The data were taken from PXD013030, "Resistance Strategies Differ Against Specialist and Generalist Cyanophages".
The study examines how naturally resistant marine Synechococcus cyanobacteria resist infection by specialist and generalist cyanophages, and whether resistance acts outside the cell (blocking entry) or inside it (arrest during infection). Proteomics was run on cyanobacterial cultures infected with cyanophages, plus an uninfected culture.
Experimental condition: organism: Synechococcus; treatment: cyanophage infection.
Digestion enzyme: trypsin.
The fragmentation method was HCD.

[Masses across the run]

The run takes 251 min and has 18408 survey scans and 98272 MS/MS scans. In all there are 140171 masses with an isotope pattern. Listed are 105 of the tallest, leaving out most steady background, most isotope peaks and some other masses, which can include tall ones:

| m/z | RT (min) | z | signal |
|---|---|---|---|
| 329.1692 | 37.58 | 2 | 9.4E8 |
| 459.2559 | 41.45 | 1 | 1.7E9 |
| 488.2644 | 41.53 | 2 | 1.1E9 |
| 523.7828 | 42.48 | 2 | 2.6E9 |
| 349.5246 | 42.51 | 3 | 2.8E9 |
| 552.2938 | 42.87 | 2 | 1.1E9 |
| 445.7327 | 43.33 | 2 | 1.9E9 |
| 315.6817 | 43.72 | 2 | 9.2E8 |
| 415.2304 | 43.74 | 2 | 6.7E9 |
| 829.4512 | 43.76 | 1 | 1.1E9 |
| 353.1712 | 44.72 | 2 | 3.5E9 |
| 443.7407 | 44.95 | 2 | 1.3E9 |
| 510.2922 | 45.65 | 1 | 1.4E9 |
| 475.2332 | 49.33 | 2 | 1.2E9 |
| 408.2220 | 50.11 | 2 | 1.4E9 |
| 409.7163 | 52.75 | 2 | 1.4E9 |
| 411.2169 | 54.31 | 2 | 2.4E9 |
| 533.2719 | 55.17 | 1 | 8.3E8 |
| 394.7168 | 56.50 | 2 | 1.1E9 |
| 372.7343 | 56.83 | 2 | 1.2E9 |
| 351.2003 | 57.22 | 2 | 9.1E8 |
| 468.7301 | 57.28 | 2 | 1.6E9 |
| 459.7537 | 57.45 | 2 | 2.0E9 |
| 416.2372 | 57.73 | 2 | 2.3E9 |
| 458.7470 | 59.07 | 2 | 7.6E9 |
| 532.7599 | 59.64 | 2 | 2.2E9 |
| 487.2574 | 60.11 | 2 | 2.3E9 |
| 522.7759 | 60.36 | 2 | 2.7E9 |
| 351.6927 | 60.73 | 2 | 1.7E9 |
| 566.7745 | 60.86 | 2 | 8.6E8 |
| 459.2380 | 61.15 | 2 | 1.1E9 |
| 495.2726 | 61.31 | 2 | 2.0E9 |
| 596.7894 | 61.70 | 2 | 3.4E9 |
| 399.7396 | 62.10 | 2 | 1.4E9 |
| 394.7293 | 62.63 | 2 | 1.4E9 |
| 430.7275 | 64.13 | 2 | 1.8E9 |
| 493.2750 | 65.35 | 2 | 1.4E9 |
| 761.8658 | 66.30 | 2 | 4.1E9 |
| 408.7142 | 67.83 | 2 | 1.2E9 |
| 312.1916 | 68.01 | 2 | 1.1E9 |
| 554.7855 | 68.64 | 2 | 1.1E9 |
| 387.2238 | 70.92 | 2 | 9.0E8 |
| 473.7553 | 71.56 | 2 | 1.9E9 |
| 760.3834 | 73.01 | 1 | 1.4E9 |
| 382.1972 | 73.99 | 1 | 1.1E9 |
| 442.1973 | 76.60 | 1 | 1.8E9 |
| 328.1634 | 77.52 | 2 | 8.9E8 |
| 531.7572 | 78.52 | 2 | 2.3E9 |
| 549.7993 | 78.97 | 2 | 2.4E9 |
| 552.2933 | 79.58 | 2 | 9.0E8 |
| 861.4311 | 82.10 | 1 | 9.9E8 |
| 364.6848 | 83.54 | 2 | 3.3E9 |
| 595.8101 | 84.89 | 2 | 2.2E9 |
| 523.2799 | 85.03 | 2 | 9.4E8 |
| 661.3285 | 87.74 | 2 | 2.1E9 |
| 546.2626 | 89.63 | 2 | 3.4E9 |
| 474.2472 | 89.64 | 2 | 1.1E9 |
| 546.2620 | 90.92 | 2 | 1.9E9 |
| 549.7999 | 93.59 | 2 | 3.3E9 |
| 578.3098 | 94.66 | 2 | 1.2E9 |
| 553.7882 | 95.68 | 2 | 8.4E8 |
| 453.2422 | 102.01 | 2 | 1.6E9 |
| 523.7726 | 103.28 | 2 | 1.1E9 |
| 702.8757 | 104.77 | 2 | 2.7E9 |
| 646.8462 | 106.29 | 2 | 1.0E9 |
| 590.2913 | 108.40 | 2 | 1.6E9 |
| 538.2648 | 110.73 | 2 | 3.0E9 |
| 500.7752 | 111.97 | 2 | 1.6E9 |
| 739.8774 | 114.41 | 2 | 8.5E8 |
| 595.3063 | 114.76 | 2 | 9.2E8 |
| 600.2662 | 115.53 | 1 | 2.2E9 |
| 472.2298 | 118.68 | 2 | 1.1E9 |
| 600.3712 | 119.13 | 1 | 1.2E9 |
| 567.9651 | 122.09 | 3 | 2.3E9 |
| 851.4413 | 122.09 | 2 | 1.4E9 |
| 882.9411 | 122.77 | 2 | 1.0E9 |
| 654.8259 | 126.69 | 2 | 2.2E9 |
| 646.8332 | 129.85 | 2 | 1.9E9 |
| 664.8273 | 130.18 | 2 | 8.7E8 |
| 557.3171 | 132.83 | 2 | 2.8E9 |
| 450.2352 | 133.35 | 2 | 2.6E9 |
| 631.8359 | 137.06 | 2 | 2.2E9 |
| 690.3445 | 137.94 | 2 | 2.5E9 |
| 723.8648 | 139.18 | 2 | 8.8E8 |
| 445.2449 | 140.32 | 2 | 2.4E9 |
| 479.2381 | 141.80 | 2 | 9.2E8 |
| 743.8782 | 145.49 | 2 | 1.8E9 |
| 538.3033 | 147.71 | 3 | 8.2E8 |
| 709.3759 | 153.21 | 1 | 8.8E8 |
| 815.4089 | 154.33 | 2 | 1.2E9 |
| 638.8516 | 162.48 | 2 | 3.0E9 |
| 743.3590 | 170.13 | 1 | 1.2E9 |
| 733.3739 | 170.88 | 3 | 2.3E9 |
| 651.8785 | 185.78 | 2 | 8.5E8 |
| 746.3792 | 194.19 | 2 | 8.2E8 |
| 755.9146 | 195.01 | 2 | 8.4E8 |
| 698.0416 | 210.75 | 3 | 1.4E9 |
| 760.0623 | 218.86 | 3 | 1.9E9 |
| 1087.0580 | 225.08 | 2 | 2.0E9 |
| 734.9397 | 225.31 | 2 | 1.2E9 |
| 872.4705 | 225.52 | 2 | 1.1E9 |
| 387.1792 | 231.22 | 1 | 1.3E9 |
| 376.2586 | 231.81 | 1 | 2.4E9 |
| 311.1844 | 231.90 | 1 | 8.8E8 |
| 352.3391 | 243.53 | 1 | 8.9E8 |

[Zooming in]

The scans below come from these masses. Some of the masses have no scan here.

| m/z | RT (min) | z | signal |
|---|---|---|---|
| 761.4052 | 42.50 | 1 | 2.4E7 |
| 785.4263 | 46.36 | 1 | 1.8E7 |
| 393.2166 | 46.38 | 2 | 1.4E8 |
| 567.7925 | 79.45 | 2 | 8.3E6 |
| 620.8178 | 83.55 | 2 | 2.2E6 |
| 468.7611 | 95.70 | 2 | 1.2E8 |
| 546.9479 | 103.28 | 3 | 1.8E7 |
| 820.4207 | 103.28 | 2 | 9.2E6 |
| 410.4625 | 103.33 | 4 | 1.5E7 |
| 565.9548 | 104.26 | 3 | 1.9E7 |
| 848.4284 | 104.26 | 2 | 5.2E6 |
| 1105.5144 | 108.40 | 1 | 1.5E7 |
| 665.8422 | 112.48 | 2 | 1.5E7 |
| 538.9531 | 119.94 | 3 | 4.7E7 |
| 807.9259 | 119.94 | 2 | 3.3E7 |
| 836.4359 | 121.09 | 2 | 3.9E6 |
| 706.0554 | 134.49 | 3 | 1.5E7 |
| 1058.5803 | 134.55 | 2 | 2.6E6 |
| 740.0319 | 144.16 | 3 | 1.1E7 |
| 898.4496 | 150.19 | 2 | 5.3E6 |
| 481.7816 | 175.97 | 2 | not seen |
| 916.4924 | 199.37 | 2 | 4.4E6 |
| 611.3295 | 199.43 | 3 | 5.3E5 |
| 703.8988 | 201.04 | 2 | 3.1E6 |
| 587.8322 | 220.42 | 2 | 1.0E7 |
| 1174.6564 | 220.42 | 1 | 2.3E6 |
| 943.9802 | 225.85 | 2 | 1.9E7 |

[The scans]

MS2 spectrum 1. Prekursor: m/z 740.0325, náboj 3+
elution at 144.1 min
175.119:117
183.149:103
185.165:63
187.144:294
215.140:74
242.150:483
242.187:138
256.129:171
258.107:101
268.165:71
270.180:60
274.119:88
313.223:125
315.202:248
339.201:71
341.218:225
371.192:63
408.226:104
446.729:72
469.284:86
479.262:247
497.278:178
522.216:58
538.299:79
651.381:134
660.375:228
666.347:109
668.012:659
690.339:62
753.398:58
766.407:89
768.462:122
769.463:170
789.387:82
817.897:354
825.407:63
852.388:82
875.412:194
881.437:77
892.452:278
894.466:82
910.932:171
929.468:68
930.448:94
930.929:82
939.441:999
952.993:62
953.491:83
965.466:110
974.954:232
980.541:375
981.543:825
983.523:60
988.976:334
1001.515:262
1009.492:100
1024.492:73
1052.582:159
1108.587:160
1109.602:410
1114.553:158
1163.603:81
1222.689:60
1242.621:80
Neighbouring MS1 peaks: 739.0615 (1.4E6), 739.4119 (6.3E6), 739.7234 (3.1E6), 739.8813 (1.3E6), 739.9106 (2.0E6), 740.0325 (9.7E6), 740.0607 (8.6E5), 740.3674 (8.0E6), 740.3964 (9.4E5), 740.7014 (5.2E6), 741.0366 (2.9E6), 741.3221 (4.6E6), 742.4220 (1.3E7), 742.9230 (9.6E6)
Suggested sequence: AGIVGADGPTHQGQYDISYLR, firm, 99%
Annotation:
- 175.119: y1
- 242.150: b3
- 256.129: int. GPT
- 270.180: int. GIV
- 313.223: a4
- 341.218: b4
- 538.299: y4
- 651.381: y5
- 690.339: y11 2+
- 766.407: y6
- 789.387: y13 2+
- 817.897: y14 2+
- 875.412: y15 2+
- 910.932: y16 2+
- 929.468: y7
- 930.929: y17-NH3 2+
- 939.441: y17 2+
- 988.976: y18 2+
- 1114.553: y9
- 1242.621: y10

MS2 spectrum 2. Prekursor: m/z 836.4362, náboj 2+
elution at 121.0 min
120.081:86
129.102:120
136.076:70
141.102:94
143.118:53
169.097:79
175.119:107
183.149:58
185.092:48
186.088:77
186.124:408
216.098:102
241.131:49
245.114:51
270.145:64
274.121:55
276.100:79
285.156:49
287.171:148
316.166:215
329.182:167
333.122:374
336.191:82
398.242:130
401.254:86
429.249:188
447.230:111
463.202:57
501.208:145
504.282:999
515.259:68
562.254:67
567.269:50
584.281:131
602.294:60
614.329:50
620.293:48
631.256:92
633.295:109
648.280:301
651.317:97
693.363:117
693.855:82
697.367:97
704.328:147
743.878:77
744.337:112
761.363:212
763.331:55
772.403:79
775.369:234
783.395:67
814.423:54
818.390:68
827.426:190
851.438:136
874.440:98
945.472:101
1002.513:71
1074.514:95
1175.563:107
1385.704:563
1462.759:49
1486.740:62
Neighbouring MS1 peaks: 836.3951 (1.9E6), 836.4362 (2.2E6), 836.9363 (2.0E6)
Suggested sequence: (cam)-KTPLTEAVAAADSQGR, tentative, 60%; else K(cam)TPLTEAVAAADSQGR, speculative, 30%
Annotation (first sequence):
- 175.119: y1
- 186.124: b1
- 270.145: b2-NH3
- 287.171: b2
- 447.230: y4
- 562.254: y5
- 633.295: y6
- 704.328: y7
- 743.878: y15 2+
- 775.369: y8
- 827.426: prec-H2O 2+
- 874.440: y9
- 945.472: y10
- 1074.514: y11
- 1175.563: y12
- 1385.704: y14
- 1486.740: y15

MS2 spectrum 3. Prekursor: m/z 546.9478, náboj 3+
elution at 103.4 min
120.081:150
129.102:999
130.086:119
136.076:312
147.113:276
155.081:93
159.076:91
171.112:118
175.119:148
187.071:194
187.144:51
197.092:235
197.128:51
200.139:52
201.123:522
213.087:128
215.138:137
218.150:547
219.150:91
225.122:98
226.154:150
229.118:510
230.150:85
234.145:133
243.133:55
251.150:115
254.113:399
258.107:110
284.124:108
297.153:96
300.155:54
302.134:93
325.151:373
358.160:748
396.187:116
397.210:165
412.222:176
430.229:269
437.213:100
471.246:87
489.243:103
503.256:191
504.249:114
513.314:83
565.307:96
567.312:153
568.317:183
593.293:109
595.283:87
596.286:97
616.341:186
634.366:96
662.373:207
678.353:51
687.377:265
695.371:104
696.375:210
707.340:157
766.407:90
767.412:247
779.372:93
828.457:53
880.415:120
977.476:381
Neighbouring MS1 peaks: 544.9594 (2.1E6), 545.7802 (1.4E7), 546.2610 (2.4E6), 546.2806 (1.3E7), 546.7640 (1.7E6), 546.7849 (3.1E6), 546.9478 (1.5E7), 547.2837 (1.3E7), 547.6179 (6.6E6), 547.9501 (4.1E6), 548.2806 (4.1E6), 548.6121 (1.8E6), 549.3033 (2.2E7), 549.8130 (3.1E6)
Suggested sequence: AKPDIHPTWYPDAK, firm, 99%
Annotation:
- 129.102: y1-H2O
- 130.086: y1-NH3
- 136.076: immonium Y
- 147.113: y1
- 200.139: b2
- 201.123: y2-NH3
- 218.150: y2
- 284.124: int. PDA
- 297.153: y5 2+
- 412.222: b4
- 430.229: y4
- 489.243: y8 2+
- 593.293: y5
- 634.366: a6
- 662.373: b6
- 779.372: y6
- 880.415: y7
- 977.476: y8

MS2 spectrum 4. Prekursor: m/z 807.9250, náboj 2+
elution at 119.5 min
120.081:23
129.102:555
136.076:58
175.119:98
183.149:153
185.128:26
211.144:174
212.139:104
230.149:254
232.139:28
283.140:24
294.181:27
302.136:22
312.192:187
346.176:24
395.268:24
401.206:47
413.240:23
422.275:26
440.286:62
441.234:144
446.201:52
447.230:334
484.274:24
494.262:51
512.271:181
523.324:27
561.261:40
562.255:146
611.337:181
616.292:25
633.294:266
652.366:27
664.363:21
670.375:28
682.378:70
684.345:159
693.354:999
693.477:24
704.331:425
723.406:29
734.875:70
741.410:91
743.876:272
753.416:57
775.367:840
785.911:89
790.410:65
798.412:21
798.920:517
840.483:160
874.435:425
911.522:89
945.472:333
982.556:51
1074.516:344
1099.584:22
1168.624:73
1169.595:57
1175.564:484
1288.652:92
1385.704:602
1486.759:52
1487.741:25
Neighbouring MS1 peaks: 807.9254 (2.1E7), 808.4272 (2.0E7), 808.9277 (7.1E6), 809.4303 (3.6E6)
Suggested sequence: KTPLTEAVAAADSQGR, firm, 99%
Annotation:
- 175.119: y1
- 183.149: int. PL-CO
- 211.144: int. PL
- 212.139: b2-H2O
- 230.149: b2
- 232.139: y2
- 294.181: int. TPL-H2O
- 302.136: int. TEA
- 312.192: int. TPL
- 401.206: int. TEAV
- 413.240: int. TPLT
- 422.275: b4-H2O
- 440.286: b4
- 441.234: int. PLTE
- 447.230: y4
- 512.271: int. PLTEA
- 523.324: b5-H2O
- 562.255: y5
- 611.337: int. PLTEAV
- 633.294: y6
- 652.366: b6-H2O
- 670.375: b6
- 684.345: y14-H2O 2+
- 693.354: y14 2+
- 704.331: y7
- 723.406: b7-H2O
- 734.875: y15-H2O 2+
- 741.410: b7
- 743.876: y15 2+
- 775.367: y8
- 798.920: prec-H2O 2+
- 840.483: b8
- 874.435: y9
- 911.522: b9
- 945.472: y10
- 982.556: b10
- 1074.516: y11
- 1168.624: b12
- 1175.564: y12
- 1288.652: y13
- 1385.704: y14
- 1486.759: y15

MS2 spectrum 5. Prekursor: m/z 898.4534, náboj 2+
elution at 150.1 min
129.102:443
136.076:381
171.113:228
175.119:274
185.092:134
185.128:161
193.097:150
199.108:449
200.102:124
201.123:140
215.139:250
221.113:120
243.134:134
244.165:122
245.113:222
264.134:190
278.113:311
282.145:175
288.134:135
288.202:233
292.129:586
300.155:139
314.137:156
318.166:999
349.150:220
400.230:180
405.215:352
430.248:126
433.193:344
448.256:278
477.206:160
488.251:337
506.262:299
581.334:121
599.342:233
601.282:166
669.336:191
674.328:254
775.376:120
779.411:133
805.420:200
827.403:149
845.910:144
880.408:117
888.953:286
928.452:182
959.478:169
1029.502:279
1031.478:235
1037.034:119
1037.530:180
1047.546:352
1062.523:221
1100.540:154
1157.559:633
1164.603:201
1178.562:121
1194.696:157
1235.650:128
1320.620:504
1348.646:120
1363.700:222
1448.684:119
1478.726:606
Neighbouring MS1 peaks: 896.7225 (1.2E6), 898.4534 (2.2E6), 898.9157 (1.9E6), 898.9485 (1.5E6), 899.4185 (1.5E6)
Suggested sequence: ATKFPSFSQGLAQDPTT, good, 85%; else other, speculative, 15%
Annotation:
- 221.113: y2
- 300.155: y3-H2O
- 314.137: int. DPT
- 318.166: y3
- 430.248: b4-H2O
- 433.193: y4
- 448.256: b4
- 779.411: b7
- 1164.603: b11
- 1235.650: b12
- 1348.646: y13
- 1363.700: b13
- 1478.726: b14

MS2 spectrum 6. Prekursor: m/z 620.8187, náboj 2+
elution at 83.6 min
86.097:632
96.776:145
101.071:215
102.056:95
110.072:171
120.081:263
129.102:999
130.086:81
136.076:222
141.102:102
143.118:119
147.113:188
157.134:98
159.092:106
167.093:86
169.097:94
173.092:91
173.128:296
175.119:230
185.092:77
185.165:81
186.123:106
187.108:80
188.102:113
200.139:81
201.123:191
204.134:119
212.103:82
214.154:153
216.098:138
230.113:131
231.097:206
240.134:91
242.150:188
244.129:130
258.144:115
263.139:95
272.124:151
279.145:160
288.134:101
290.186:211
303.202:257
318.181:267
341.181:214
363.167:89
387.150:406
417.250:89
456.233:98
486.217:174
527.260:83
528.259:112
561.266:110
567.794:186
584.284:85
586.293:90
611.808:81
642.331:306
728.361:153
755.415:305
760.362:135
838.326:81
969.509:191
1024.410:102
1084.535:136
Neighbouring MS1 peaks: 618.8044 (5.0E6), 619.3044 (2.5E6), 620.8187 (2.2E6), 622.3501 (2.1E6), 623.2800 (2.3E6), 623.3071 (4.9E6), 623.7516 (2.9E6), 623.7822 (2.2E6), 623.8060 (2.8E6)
Suggested sequence: (cam)-VDDVISVSGHR, good, 85%; else other, speculative, 15%
Annotation:
- 86.097: immonium L/I
- 110.072: immonium H
- 129.102: a1
- 175.119: y1
- 244.129: a2
- 272.124: b2
- 387.150: b3
- 456.233: y4
- 486.217: b4
- 611.808: prec-H2O 2+
- 642.331: y6
- 755.415: y7
- 969.509: y9
- 1084.535: y10

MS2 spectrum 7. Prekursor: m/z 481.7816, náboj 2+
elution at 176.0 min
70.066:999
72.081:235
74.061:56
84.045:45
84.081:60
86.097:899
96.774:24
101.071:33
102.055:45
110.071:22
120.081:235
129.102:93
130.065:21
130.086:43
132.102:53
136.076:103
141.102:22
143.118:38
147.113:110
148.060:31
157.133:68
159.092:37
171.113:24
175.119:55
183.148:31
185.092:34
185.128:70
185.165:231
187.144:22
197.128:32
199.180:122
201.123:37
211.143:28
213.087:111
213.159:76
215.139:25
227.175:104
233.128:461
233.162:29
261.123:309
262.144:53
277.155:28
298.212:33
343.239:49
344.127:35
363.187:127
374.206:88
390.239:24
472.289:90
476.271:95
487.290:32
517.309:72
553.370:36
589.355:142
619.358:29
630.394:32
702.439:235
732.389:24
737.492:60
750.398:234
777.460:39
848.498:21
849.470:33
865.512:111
Suggested sequence: PYILLTDK, firm, 99%
Annotation:
- 70.066: immonium P
- 74.061: immonium T
- 84.081: immonium K-NH3
- 86.097: immonium L/I
- 129.102: y1-H2O
- 130.086: y1-NH3
- 136.076: immonium Y
- 147.113: y1
- 187.144: int. LT-CO
- 197.128: int. LT-H2O
- 199.180: int. IL-CO
- 215.139: int. LT
- 227.175: int. IL
- 233.128: a2
- 261.123: b2
- 277.155: int. YI
- 363.187: y3
- 374.206: b3
- 390.239: int. YIL
- 476.271: y4
- 487.290: b4
- 589.355: y5
- 702.439: y6

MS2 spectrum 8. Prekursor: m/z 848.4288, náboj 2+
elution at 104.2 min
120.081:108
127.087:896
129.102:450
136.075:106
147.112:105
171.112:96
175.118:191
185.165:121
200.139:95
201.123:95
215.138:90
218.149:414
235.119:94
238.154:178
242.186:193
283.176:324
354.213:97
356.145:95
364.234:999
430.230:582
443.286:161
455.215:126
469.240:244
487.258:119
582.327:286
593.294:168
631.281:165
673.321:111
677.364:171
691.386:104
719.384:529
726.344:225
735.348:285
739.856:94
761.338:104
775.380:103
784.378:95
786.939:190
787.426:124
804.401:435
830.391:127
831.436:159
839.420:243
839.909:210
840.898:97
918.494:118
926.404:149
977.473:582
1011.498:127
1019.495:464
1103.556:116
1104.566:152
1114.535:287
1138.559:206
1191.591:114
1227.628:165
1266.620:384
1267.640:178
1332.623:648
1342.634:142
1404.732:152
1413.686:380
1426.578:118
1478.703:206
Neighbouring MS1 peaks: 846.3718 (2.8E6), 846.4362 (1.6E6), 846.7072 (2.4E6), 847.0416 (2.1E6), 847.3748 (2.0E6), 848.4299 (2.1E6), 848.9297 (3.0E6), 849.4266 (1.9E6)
Relative to scan 3, this peptide measures about 57.02 Da heavier. The peaks in common include that scan's y1, y2, y4, y5 and y8. Shifted by that mass: scan 3's b4 to 469.240, b6 to 719.384.
Suggested sequence: (cam)-AKPDIHPTWYPDAK, fair, 70%; else other, speculative, 30%
Annotation:
- 129.102: y1-H2O
- 136.075: immonium Y
- 147.112: y1
- 200.139: y2-H2O
- 201.123: y2-NH3
- 218.149: y2
- 354.213: b3
- 430.230: y4
- 469.240: b4
- 582.327: b5
- 593.294: y5
- 691.386: a6
- 719.384: b6
- 739.856: b12 2+
- 775.380: b13 2+
- 839.420: prec-H2O 2+
- 839.909: prec-NH3 2+
- 977.473: y8
- 1103.556: b9
- 1104.566: b9 iso1
- 1114.535: y9
- 1227.628: y10
- 1266.620: b10
- 1342.634: y11
- 1478.703: b12

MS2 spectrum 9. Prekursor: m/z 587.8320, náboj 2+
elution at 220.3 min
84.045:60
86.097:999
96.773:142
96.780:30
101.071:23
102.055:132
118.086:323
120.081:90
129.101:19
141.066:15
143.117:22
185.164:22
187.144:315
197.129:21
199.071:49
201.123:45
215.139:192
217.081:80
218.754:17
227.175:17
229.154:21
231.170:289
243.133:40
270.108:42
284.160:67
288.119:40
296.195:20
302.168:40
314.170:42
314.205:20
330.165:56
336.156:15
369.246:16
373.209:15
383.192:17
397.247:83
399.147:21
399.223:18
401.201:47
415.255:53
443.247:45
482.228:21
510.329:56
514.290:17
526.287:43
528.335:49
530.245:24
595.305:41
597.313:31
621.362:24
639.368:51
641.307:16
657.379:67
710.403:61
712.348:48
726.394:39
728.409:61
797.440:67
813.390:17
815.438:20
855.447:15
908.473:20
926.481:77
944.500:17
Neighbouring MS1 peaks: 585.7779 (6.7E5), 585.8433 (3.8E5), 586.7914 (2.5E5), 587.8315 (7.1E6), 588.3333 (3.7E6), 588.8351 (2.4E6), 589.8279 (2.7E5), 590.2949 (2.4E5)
Suggested sequence: TLSLLEASELV, firm, 99%
Annotation:
- 84.045: immonium E-H2O
- 86.097: immonium L/I
- 102.055: immonium E
- 118.086: y1
- 187.144: a2
- 197.129: b2-H2O
- 199.071: int. SE-H2O
- 201.123: int. LS
- 215.139: b2
- 217.081: int. SE
- 227.175: int. LL
- 231.170: y2
- 243.133: int. LE
- 270.108: int. EAS-H2O
- 284.160: b3-H2O
- 288.119: int. EAS
- 296.195: int. LSL-H2O
- 302.168: b3
- 314.170: int. LEA
- 314.205: int. LSL
- 330.165: int. SEL
- 397.247: b4-H2O
- 401.201: int. LEAS
- 415.255: b4
- 443.247: int. SLLE
- 510.329: b5-H2O
- 528.335: b5
- 639.368: b6-H2O
- 657.379: b6
- 710.403: b7-H2O
- 728.409: b7
- 797.440: b8-H2O
- 815.438: b8
- 926.481: b9-H2O
- 944.500: b9

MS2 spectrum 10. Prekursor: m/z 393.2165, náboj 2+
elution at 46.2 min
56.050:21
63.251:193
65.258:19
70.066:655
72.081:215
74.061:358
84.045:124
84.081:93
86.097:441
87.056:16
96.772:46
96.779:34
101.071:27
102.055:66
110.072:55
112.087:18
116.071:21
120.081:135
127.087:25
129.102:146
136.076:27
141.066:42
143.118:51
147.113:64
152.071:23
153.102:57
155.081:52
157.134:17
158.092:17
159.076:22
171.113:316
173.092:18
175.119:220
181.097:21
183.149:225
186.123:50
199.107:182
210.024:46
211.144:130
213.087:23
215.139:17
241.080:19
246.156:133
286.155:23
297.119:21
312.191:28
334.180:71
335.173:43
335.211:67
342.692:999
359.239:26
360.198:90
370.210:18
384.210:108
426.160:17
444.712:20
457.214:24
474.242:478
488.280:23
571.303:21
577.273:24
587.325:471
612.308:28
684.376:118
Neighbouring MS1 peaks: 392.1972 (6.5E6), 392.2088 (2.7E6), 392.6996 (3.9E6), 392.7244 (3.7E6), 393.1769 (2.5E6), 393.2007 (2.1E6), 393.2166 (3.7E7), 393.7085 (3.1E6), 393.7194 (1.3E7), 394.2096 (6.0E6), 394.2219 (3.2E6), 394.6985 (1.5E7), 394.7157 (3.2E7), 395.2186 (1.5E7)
Suggested sequence: TPLNNAR, firm, 99%
Annotation:
- 70.066: immonium P
- 74.061: a1
- 86.097: immonium L/I
- 87.056: immonium N
- 112.087: immonium R-NH3
- 158.092: y1-NH3
- 171.113: a2
- 175.119: y1
- 181.097: b2-H2O
- 183.149: int. PL-CO
- 199.107: b2
- 211.144: int. PL
- 246.156: y2
- 312.191: b3
- 334.180: y6-NH3 2+
- 342.692: y6 2+
- 360.198: y3
- 384.210: prec-H2O 2+
- 457.214: y4-NH3
- 474.242: y4
- 587.325: y5
- 684.376: y6

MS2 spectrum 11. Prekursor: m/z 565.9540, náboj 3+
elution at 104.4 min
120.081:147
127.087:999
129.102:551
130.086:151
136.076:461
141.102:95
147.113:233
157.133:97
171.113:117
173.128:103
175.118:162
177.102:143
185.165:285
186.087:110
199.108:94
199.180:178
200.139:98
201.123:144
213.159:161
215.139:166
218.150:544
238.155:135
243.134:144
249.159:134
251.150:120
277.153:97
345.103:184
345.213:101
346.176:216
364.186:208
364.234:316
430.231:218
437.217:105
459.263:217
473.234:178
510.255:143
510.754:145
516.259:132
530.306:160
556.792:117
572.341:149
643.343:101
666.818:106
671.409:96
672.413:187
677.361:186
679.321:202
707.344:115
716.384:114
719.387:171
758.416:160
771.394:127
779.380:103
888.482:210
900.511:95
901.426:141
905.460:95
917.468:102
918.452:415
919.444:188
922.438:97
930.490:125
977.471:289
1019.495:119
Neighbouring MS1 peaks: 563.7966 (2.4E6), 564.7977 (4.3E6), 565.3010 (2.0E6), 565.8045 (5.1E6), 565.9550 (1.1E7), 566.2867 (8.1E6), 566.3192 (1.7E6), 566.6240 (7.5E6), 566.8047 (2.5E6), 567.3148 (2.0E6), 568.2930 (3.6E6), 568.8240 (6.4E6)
Suggested sequence: (cam)-AKPDIHPTWYPDAK, speculative, 30%; else other, fair, 70%
Annotation:
- 120.081: b2-H2O 2+
- 129.102: y1-H2O
- 130.086: y1-NH3
- 136.076: immonium Y
- 147.113: y1
- 200.139: y2-H2O
- 201.123: y2-NH3
- 218.150: y2
- 430.231: y4
- 719.387: b6
- 779.380: y6
- 917.468: b8
- 977.471: y8

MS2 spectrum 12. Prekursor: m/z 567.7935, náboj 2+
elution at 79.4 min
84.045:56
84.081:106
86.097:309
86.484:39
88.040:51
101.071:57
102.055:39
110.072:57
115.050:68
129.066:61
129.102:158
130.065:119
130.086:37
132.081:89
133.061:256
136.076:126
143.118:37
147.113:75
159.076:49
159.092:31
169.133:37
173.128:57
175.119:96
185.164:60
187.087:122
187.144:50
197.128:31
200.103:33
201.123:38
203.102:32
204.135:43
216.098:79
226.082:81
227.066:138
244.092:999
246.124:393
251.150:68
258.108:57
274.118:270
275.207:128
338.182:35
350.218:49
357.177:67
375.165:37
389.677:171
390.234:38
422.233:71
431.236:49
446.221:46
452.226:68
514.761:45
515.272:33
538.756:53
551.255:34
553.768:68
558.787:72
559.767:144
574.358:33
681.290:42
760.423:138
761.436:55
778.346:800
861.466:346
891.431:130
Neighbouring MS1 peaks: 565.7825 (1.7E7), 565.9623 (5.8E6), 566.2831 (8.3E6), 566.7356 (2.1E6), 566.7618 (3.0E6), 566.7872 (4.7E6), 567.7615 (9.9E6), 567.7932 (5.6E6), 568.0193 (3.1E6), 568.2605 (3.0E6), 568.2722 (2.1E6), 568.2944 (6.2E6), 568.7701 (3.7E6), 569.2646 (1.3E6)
Suggested sequence: SWTGEALDKK, firm, 99%
Annotation:
- 84.045: immonium E-H2O
- 84.081: immonium K-NH3
- 86.097: immonium L/I
- 88.040: immonium D
- 102.055: immonium E
- 129.102: y1-H2O
- 130.086: y1-NH3
- 147.113: y1
- 159.092: immonium W
- 246.124: a2
- 258.108: int. GEA
- 274.118: b2
- 275.207: y2
- 375.165: b3
- 390.234: y3
- 422.233: y8-H2O 2+
- 431.236: y8 2+
- 515.272: y9-H2O 2+
- 558.787: prec-H2O 2+
- 574.358: y5
- 760.423: y7
- 861.466: y8

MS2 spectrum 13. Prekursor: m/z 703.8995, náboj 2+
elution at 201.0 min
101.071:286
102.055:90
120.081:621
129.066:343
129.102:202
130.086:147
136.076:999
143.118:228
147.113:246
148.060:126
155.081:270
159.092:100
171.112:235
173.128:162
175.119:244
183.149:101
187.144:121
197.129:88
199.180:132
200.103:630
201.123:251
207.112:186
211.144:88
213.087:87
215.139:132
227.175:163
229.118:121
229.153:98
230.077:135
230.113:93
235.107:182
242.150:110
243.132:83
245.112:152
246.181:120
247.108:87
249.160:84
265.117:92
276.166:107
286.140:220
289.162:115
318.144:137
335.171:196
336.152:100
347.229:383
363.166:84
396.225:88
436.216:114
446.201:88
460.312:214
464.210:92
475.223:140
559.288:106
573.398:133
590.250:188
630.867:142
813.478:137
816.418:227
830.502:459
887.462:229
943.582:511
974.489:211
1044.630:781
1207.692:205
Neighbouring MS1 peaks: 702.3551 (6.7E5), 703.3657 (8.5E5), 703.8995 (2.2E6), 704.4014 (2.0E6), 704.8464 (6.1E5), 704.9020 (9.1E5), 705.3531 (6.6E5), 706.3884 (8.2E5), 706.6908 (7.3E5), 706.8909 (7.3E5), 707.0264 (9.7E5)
Suggested sequence: GAAYTLQELLTVK, firm, 99%
Annotation:
- 101.071: a2
- 102.055: immonium E
- 129.066: b2
- 129.102: y1-H2O
- 130.086: y1-NH3
- 136.076: immonium Y
- 147.113: y1
- 173.128: int. TV-CO
- 187.144: int. TL-CO
- 197.129: int. TL-H2O
- 199.180: int. LL-CO
- 200.103: b3
- 201.123: int. TV
- 207.112: int. AY-CO
- 215.139: int. TL
- 227.175: int. LL
- 229.153: y2-NH3
- 235.107: int. AY
- 242.150: int. LQ
- 243.132: int. EL
- 246.181: y2
- 247.108: int. YT-H2O
- 265.117: int. YT
- 335.171: a4
- 347.229: y3
- 363.166: b4
- 436.216: a5
- 446.201: b5-H2O
- 460.312: y4
- 464.210: b5
- 559.288: b6-H2O
- 573.398: y5
- 630.867: y11-H2O 2+
- 813.478: y7-NH3
- 830.502: y7
- 943.582: y8
- 1044.630: y9
- 1207.692: y10

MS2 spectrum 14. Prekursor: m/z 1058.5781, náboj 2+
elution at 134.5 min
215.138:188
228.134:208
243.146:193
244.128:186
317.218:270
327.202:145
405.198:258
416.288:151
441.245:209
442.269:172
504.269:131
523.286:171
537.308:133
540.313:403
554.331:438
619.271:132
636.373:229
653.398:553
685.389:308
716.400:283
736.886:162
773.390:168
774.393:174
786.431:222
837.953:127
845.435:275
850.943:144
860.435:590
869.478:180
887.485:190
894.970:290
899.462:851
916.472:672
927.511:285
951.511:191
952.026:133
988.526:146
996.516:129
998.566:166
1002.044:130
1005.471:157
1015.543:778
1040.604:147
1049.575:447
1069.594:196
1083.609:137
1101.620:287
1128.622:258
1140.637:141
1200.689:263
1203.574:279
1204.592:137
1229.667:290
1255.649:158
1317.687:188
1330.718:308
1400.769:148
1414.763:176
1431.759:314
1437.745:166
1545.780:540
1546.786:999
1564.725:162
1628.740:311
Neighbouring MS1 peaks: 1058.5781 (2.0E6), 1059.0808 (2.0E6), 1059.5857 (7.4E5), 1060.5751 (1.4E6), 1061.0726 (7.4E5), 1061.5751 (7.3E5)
Suggested sequence: ITINKDTTTIVAEGNEVAVK, firm, 99%
Annotation:
- 215.138: b2
- 228.134: int. IN
- 243.146: int. NK
- 244.128: int. KD
- 317.218: y3
- 416.288: y4
- 442.269: b4
- 636.373: b12 2+
- 685.389: b6
- 716.400: y7
- 786.431: b7
- 837.953: y16 2+
- 845.435: y8
- 850.943: b16 2+
- 869.478: b8-H2O
- 887.485: b8
- 894.970: y17 2+
- 899.462: y9-NH3
- 916.472: y9
- 951.511: y18 2+
- 988.526: b9
- 1002.044: y19 2+
- 1015.543: y10
- 1049.575: prec-H2O 2+
- 1083.609: b10-H2O
- 1101.620: b10
- 1128.622: y11
- 1200.689: b11
- 1229.667: y12
- 1330.718: y13
- 1400.769: b13
- 1414.763: y14-NH3
- 1431.759: y14
- 1546.786: y15

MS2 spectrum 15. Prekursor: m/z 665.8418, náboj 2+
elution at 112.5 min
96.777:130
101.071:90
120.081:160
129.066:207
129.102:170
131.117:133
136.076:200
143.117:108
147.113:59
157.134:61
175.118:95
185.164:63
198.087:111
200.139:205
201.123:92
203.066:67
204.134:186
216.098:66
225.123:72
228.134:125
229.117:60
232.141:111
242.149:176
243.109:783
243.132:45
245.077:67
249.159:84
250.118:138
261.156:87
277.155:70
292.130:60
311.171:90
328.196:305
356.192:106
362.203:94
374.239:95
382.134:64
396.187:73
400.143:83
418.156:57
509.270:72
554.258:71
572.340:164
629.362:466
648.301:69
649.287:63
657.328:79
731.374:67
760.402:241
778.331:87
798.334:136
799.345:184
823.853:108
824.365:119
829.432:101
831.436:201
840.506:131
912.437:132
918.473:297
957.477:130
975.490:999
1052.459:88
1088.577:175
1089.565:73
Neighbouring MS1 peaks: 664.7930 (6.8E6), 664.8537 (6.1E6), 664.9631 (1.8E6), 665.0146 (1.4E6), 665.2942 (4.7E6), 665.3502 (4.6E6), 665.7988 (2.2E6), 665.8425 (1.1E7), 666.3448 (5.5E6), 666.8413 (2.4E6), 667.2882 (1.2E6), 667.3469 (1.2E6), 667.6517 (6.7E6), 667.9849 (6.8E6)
Suggested sequence: GANIGSAMGPTGLGK, firm, 99%
Annotation:
- 101.071: a2
- 129.066: b2
- 129.102: y1-H2O
- 147.113: y1
- 198.087: int. GSA-H2O
- 200.139: int. NI-CO
- 204.134: y2
- 216.098: int. GSA
- 228.134: int. NI
- 243.109: b3
- 328.196: a4
- 356.192: b4
- 374.239: y4
- 396.187: b5-NH3
- 554.258: b7-NH3
- 572.340: y6
- 629.362: y7
- 657.328: prec-NH3 2+
- 760.402: y8
- 831.436: y9
- 918.473: y10
- 957.477: y11-H2O
- 975.490: y11
- 1088.577: y12

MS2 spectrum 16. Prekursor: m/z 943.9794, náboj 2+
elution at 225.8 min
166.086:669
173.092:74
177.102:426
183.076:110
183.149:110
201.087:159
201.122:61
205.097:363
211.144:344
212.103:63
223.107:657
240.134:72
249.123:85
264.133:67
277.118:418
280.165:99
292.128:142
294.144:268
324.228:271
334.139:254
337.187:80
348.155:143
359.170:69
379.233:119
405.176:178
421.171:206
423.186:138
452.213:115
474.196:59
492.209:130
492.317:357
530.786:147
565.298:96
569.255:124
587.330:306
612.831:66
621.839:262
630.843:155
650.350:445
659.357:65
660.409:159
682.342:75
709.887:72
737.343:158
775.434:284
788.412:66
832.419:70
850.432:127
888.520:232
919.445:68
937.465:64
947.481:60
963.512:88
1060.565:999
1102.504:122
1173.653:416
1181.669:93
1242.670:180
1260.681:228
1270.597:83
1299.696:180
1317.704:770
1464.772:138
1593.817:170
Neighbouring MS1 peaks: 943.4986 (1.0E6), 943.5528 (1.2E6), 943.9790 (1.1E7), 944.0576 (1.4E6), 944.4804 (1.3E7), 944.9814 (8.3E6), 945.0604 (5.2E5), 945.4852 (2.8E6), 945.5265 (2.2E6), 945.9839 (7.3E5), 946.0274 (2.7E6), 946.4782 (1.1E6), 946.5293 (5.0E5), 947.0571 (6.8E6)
Suggested sequence: IPIPAPADLGDLSGFEAGF, good, 90%; else PIIPAPADLGDLSGFEAGF, speculative, 5%
Annotation (first sequence):
- 166.086: y1
- 173.092: int. EA-CO
- 183.076: int. EA-H2O
- 183.149: a2
- 201.087: int. EA
- 201.122: int. LS
- 205.097: y2-H2O
- 211.144: b2
- 223.107: y2
- 240.134: int. APA
- 249.123: int. FE-CO
- 277.118: int. FE
- 292.128: int. SGF
- 294.144: y3
- 324.228: b3
- 334.139: int. GFE
- 337.187: int. PAPA
- 348.155: int. FEA
- 379.233: int. PIPA
- 405.176: y4-H2O
- 421.171: int. SGFE
- 423.186: y4
- 452.213: int. PAPAD
- 492.317: b5
- 565.298: int. PAPADL
- 569.255: int. PADLGD
- 660.409: b7
- 775.434: b8
- 888.520: b9
- 1060.565: b11
- 1173.653: b12
- 1242.670: b13-H2O
- 1260.681: b13
- 1299.696: b14-H2O
- 1317.704: b14
- 1464.772: b15
- 1593.817: b16

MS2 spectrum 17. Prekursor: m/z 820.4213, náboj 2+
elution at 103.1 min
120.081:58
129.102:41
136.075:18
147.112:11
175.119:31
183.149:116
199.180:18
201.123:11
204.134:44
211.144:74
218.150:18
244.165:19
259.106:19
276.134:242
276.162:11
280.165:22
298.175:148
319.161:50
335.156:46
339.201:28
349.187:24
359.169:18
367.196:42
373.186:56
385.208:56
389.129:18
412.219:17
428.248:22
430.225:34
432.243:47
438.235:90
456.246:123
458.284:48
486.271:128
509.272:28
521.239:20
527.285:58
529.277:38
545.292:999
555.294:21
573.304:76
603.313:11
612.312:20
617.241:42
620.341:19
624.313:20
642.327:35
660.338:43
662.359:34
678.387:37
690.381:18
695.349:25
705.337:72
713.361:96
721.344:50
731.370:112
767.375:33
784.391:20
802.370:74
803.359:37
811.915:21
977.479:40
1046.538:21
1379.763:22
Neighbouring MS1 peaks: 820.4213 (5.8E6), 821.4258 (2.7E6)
Suggested sequence: AKPDIHPTWYPDAK with an M+1 precursor, tentative, 50%; else other, tentative, 50%
Annotation:
- 129.102: y1-H2O
- 136.075: immonium Y
- 147.112: y1
- 201.123: y2-NH3
- 218.150: y2
- 280.165: b3-NH3
- 412.219: b4
- 430.225: y4
- 662.359: b6
- 784.391: y13 2+
- 977.479: y8
- 1046.538: b9

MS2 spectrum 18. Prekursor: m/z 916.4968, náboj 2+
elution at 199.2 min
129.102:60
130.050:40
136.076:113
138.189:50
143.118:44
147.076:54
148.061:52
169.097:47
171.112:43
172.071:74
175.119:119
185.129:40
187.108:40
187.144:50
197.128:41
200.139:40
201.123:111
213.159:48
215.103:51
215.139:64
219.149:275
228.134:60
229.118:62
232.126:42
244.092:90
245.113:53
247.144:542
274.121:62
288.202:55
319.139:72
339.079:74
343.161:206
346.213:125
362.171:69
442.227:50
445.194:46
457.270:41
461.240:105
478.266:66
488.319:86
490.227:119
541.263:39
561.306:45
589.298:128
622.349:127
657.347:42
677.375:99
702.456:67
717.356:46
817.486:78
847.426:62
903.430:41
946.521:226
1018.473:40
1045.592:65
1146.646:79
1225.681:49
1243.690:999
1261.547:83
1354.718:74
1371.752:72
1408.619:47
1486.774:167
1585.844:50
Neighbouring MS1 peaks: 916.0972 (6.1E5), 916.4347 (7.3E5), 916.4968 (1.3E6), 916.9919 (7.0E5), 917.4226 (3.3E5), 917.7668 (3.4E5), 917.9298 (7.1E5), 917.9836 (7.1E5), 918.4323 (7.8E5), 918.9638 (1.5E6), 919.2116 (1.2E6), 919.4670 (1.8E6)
Suggested sequence: VFVDQPTVEDTISILR, firm, 99%
Annotation:
- 175.119: y1
- 187.108: int. VD-CO
- 187.144: int. TI-CO
- 197.128: int. TI-H2O
- 201.123: int. TV
- 215.103: int. VD
- 215.139: int. TI
- 219.149: a2
- 229.118: int. VE
- 244.092: int. DQ
- 247.144: b2
- 288.202: y2
- 343.161: int. VDQ
- 346.213: b3
- 362.171: int. FVD
- 445.194: int. TVED
- 461.240: b4
- 488.319: y4
- 490.227: int. FVDQ
- 561.306: a5
- 589.298: b5
- 622.349: y11 2+
- 677.375: y12-H2O 2+
- 702.456: y6
- 817.486: y7
- 946.521: y8
- 1045.592: y9
- 1146.646: y10
- 1225.681: y11-H2O
- 1243.690: y11
- 1354.718: y12-NH3
- 1371.752: y12
- 1486.774: y13
- 1585.844: y14

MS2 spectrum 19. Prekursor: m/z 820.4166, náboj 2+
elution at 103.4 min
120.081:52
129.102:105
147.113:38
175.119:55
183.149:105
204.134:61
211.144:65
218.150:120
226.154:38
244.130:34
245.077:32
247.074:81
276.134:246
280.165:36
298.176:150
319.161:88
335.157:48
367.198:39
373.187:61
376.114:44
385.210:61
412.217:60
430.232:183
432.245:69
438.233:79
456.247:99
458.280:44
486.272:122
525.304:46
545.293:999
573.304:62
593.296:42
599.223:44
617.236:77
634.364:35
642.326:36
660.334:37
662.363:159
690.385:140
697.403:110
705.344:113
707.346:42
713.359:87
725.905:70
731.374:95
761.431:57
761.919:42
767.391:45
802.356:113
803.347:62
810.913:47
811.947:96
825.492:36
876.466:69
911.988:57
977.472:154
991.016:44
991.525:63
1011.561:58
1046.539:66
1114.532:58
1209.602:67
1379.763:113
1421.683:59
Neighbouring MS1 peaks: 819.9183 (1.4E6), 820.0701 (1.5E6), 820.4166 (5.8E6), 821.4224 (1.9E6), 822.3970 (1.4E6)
Suggested sequence: AKPDIHPTWYPDAK with an M+1 precursor, firm, 99%
Annotation:
- 129.102: y1-H2O
- 147.113: y1
- 218.150: y2
- 280.165: b3-NH3
- 412.217: b4
- 430.232: y4
- 525.304: b5
- 593.296: y5
- 634.364: a6
- 662.363: b6
- 810.913: prec-H2O 2+
- 977.472: y8
- 1046.539: b9
- 1114.532: y9
- 1209.602: b10
- 1421.683: b12

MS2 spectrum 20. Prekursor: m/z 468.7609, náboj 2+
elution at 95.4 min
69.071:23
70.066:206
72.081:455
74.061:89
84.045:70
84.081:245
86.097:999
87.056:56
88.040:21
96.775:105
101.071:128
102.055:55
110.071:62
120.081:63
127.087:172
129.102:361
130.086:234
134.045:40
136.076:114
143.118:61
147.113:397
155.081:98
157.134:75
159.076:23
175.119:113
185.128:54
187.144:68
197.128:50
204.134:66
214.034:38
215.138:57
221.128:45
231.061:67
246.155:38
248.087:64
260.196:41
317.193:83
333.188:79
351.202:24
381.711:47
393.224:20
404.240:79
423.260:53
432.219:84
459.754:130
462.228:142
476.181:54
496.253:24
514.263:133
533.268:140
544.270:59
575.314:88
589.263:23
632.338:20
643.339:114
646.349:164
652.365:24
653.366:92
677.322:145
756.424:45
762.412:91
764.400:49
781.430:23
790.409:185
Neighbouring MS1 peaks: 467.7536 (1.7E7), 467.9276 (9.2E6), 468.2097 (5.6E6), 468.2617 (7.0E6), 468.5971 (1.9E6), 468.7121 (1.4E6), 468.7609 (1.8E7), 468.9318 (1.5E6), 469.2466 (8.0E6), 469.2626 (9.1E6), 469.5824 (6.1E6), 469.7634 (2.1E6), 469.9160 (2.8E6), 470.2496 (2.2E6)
Suggested sequence: ELRDYLK, fair, 80%; else other, speculative, 20%
Annotation:
- 84.045: immonium E-H2O
- 84.081: immonium K-NH3
- 86.097: immonium L/I
- 88.040: immonium D
- 102.055: a1
- 129.102: y1-H2O
- 130.086: y1-NH3
- 136.076: immonium Y
- 147.113: y1
- 215.138: a2
- 260.196: y2
- 404.240: y6 2+
- 423.260: y3
- 459.754: prec-H2O 2+
- 496.253: b4-H2O
- 514.263: b4
- 677.322: b5
- 762.412: a6
- 790.409: b6

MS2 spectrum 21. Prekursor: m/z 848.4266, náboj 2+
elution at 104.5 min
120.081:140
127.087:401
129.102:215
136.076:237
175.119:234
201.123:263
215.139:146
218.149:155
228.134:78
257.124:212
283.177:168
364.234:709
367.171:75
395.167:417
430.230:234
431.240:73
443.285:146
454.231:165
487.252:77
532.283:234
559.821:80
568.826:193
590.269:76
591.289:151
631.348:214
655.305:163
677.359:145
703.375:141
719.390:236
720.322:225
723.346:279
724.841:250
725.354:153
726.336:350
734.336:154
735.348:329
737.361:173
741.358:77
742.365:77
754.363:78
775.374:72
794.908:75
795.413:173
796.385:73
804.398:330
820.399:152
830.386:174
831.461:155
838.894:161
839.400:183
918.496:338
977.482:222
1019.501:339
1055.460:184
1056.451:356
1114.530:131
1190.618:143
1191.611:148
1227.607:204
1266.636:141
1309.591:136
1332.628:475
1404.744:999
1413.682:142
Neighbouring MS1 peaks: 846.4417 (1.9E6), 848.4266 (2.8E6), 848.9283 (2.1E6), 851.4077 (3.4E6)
Suggested sequence: (cam)-AKPDIHPTWYPDAK, speculative, 25%; else AK(cam)PDIHPTWYPDAK, speculative, 5%; else other, fair, 70%
Annotation (first sequence):
- 129.102: y1-H2O
- 136.076: immonium Y
- 201.123: y2-NH3
- 218.149: y2
- 430.230: y4
- 719.390: b6
- 775.374: b13 2+
- 977.482: y8
- 1114.530: y9
- 1227.607: y10
- 1266.636: b10

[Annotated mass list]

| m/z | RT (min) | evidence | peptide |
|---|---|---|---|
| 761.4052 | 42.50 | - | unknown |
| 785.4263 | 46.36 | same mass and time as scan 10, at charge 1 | TPLNNAR |
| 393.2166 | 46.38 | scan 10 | TPLNNAR |
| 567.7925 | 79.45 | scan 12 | SWTGEALDKK |
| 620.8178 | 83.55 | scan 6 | (cam)-VDDVISVSGHR |
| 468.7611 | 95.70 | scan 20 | ELRDYLK (uncertain) |
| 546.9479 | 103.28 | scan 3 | AKPDIHPTWYPDAK |
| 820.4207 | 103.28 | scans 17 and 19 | AKPDIHPTWYPDAK with an M+1 precursor |
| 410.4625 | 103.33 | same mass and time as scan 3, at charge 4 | AKPDIHPTWYPDAK |
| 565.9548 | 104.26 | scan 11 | (cam)-AKPDIHPTWYPDAK (only a guess) |
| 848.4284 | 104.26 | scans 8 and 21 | (cam)-AKPDIHPTWYPDAK (uncertain) |
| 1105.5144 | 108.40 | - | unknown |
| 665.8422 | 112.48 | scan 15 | GANIGSAMGPTGLGK |
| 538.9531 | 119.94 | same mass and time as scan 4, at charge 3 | KTPLTEAVAAADSQGR |
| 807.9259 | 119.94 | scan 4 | KTPLTEAVAAADSQGR |
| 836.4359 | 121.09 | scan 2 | (cam)-KTPLTEAVAAADSQGR (site uncertain) |
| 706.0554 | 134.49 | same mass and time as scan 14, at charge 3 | ITINKDTTTIVAEGNEVAVK |
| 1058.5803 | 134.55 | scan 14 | ITINKDTTTIVAEGNEVAVK |
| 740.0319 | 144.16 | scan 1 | AGIVGADGPTHQGQYDISYLR |
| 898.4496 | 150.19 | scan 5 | ATKFPSFSQGLAQDPTT |
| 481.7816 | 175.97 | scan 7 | PYILLTDK |
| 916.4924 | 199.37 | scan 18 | VFVDQPTVEDTISILR |
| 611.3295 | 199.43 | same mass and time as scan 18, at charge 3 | VFVDQPTVEDTISILR |
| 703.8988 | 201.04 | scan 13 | GAAYTLQELLTVK |
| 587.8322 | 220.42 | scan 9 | TLSLLEASELV |
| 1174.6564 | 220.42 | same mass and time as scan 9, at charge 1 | TLSLLEASELV |
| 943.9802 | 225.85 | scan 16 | IPIPAPADLGDLSGFEAGF |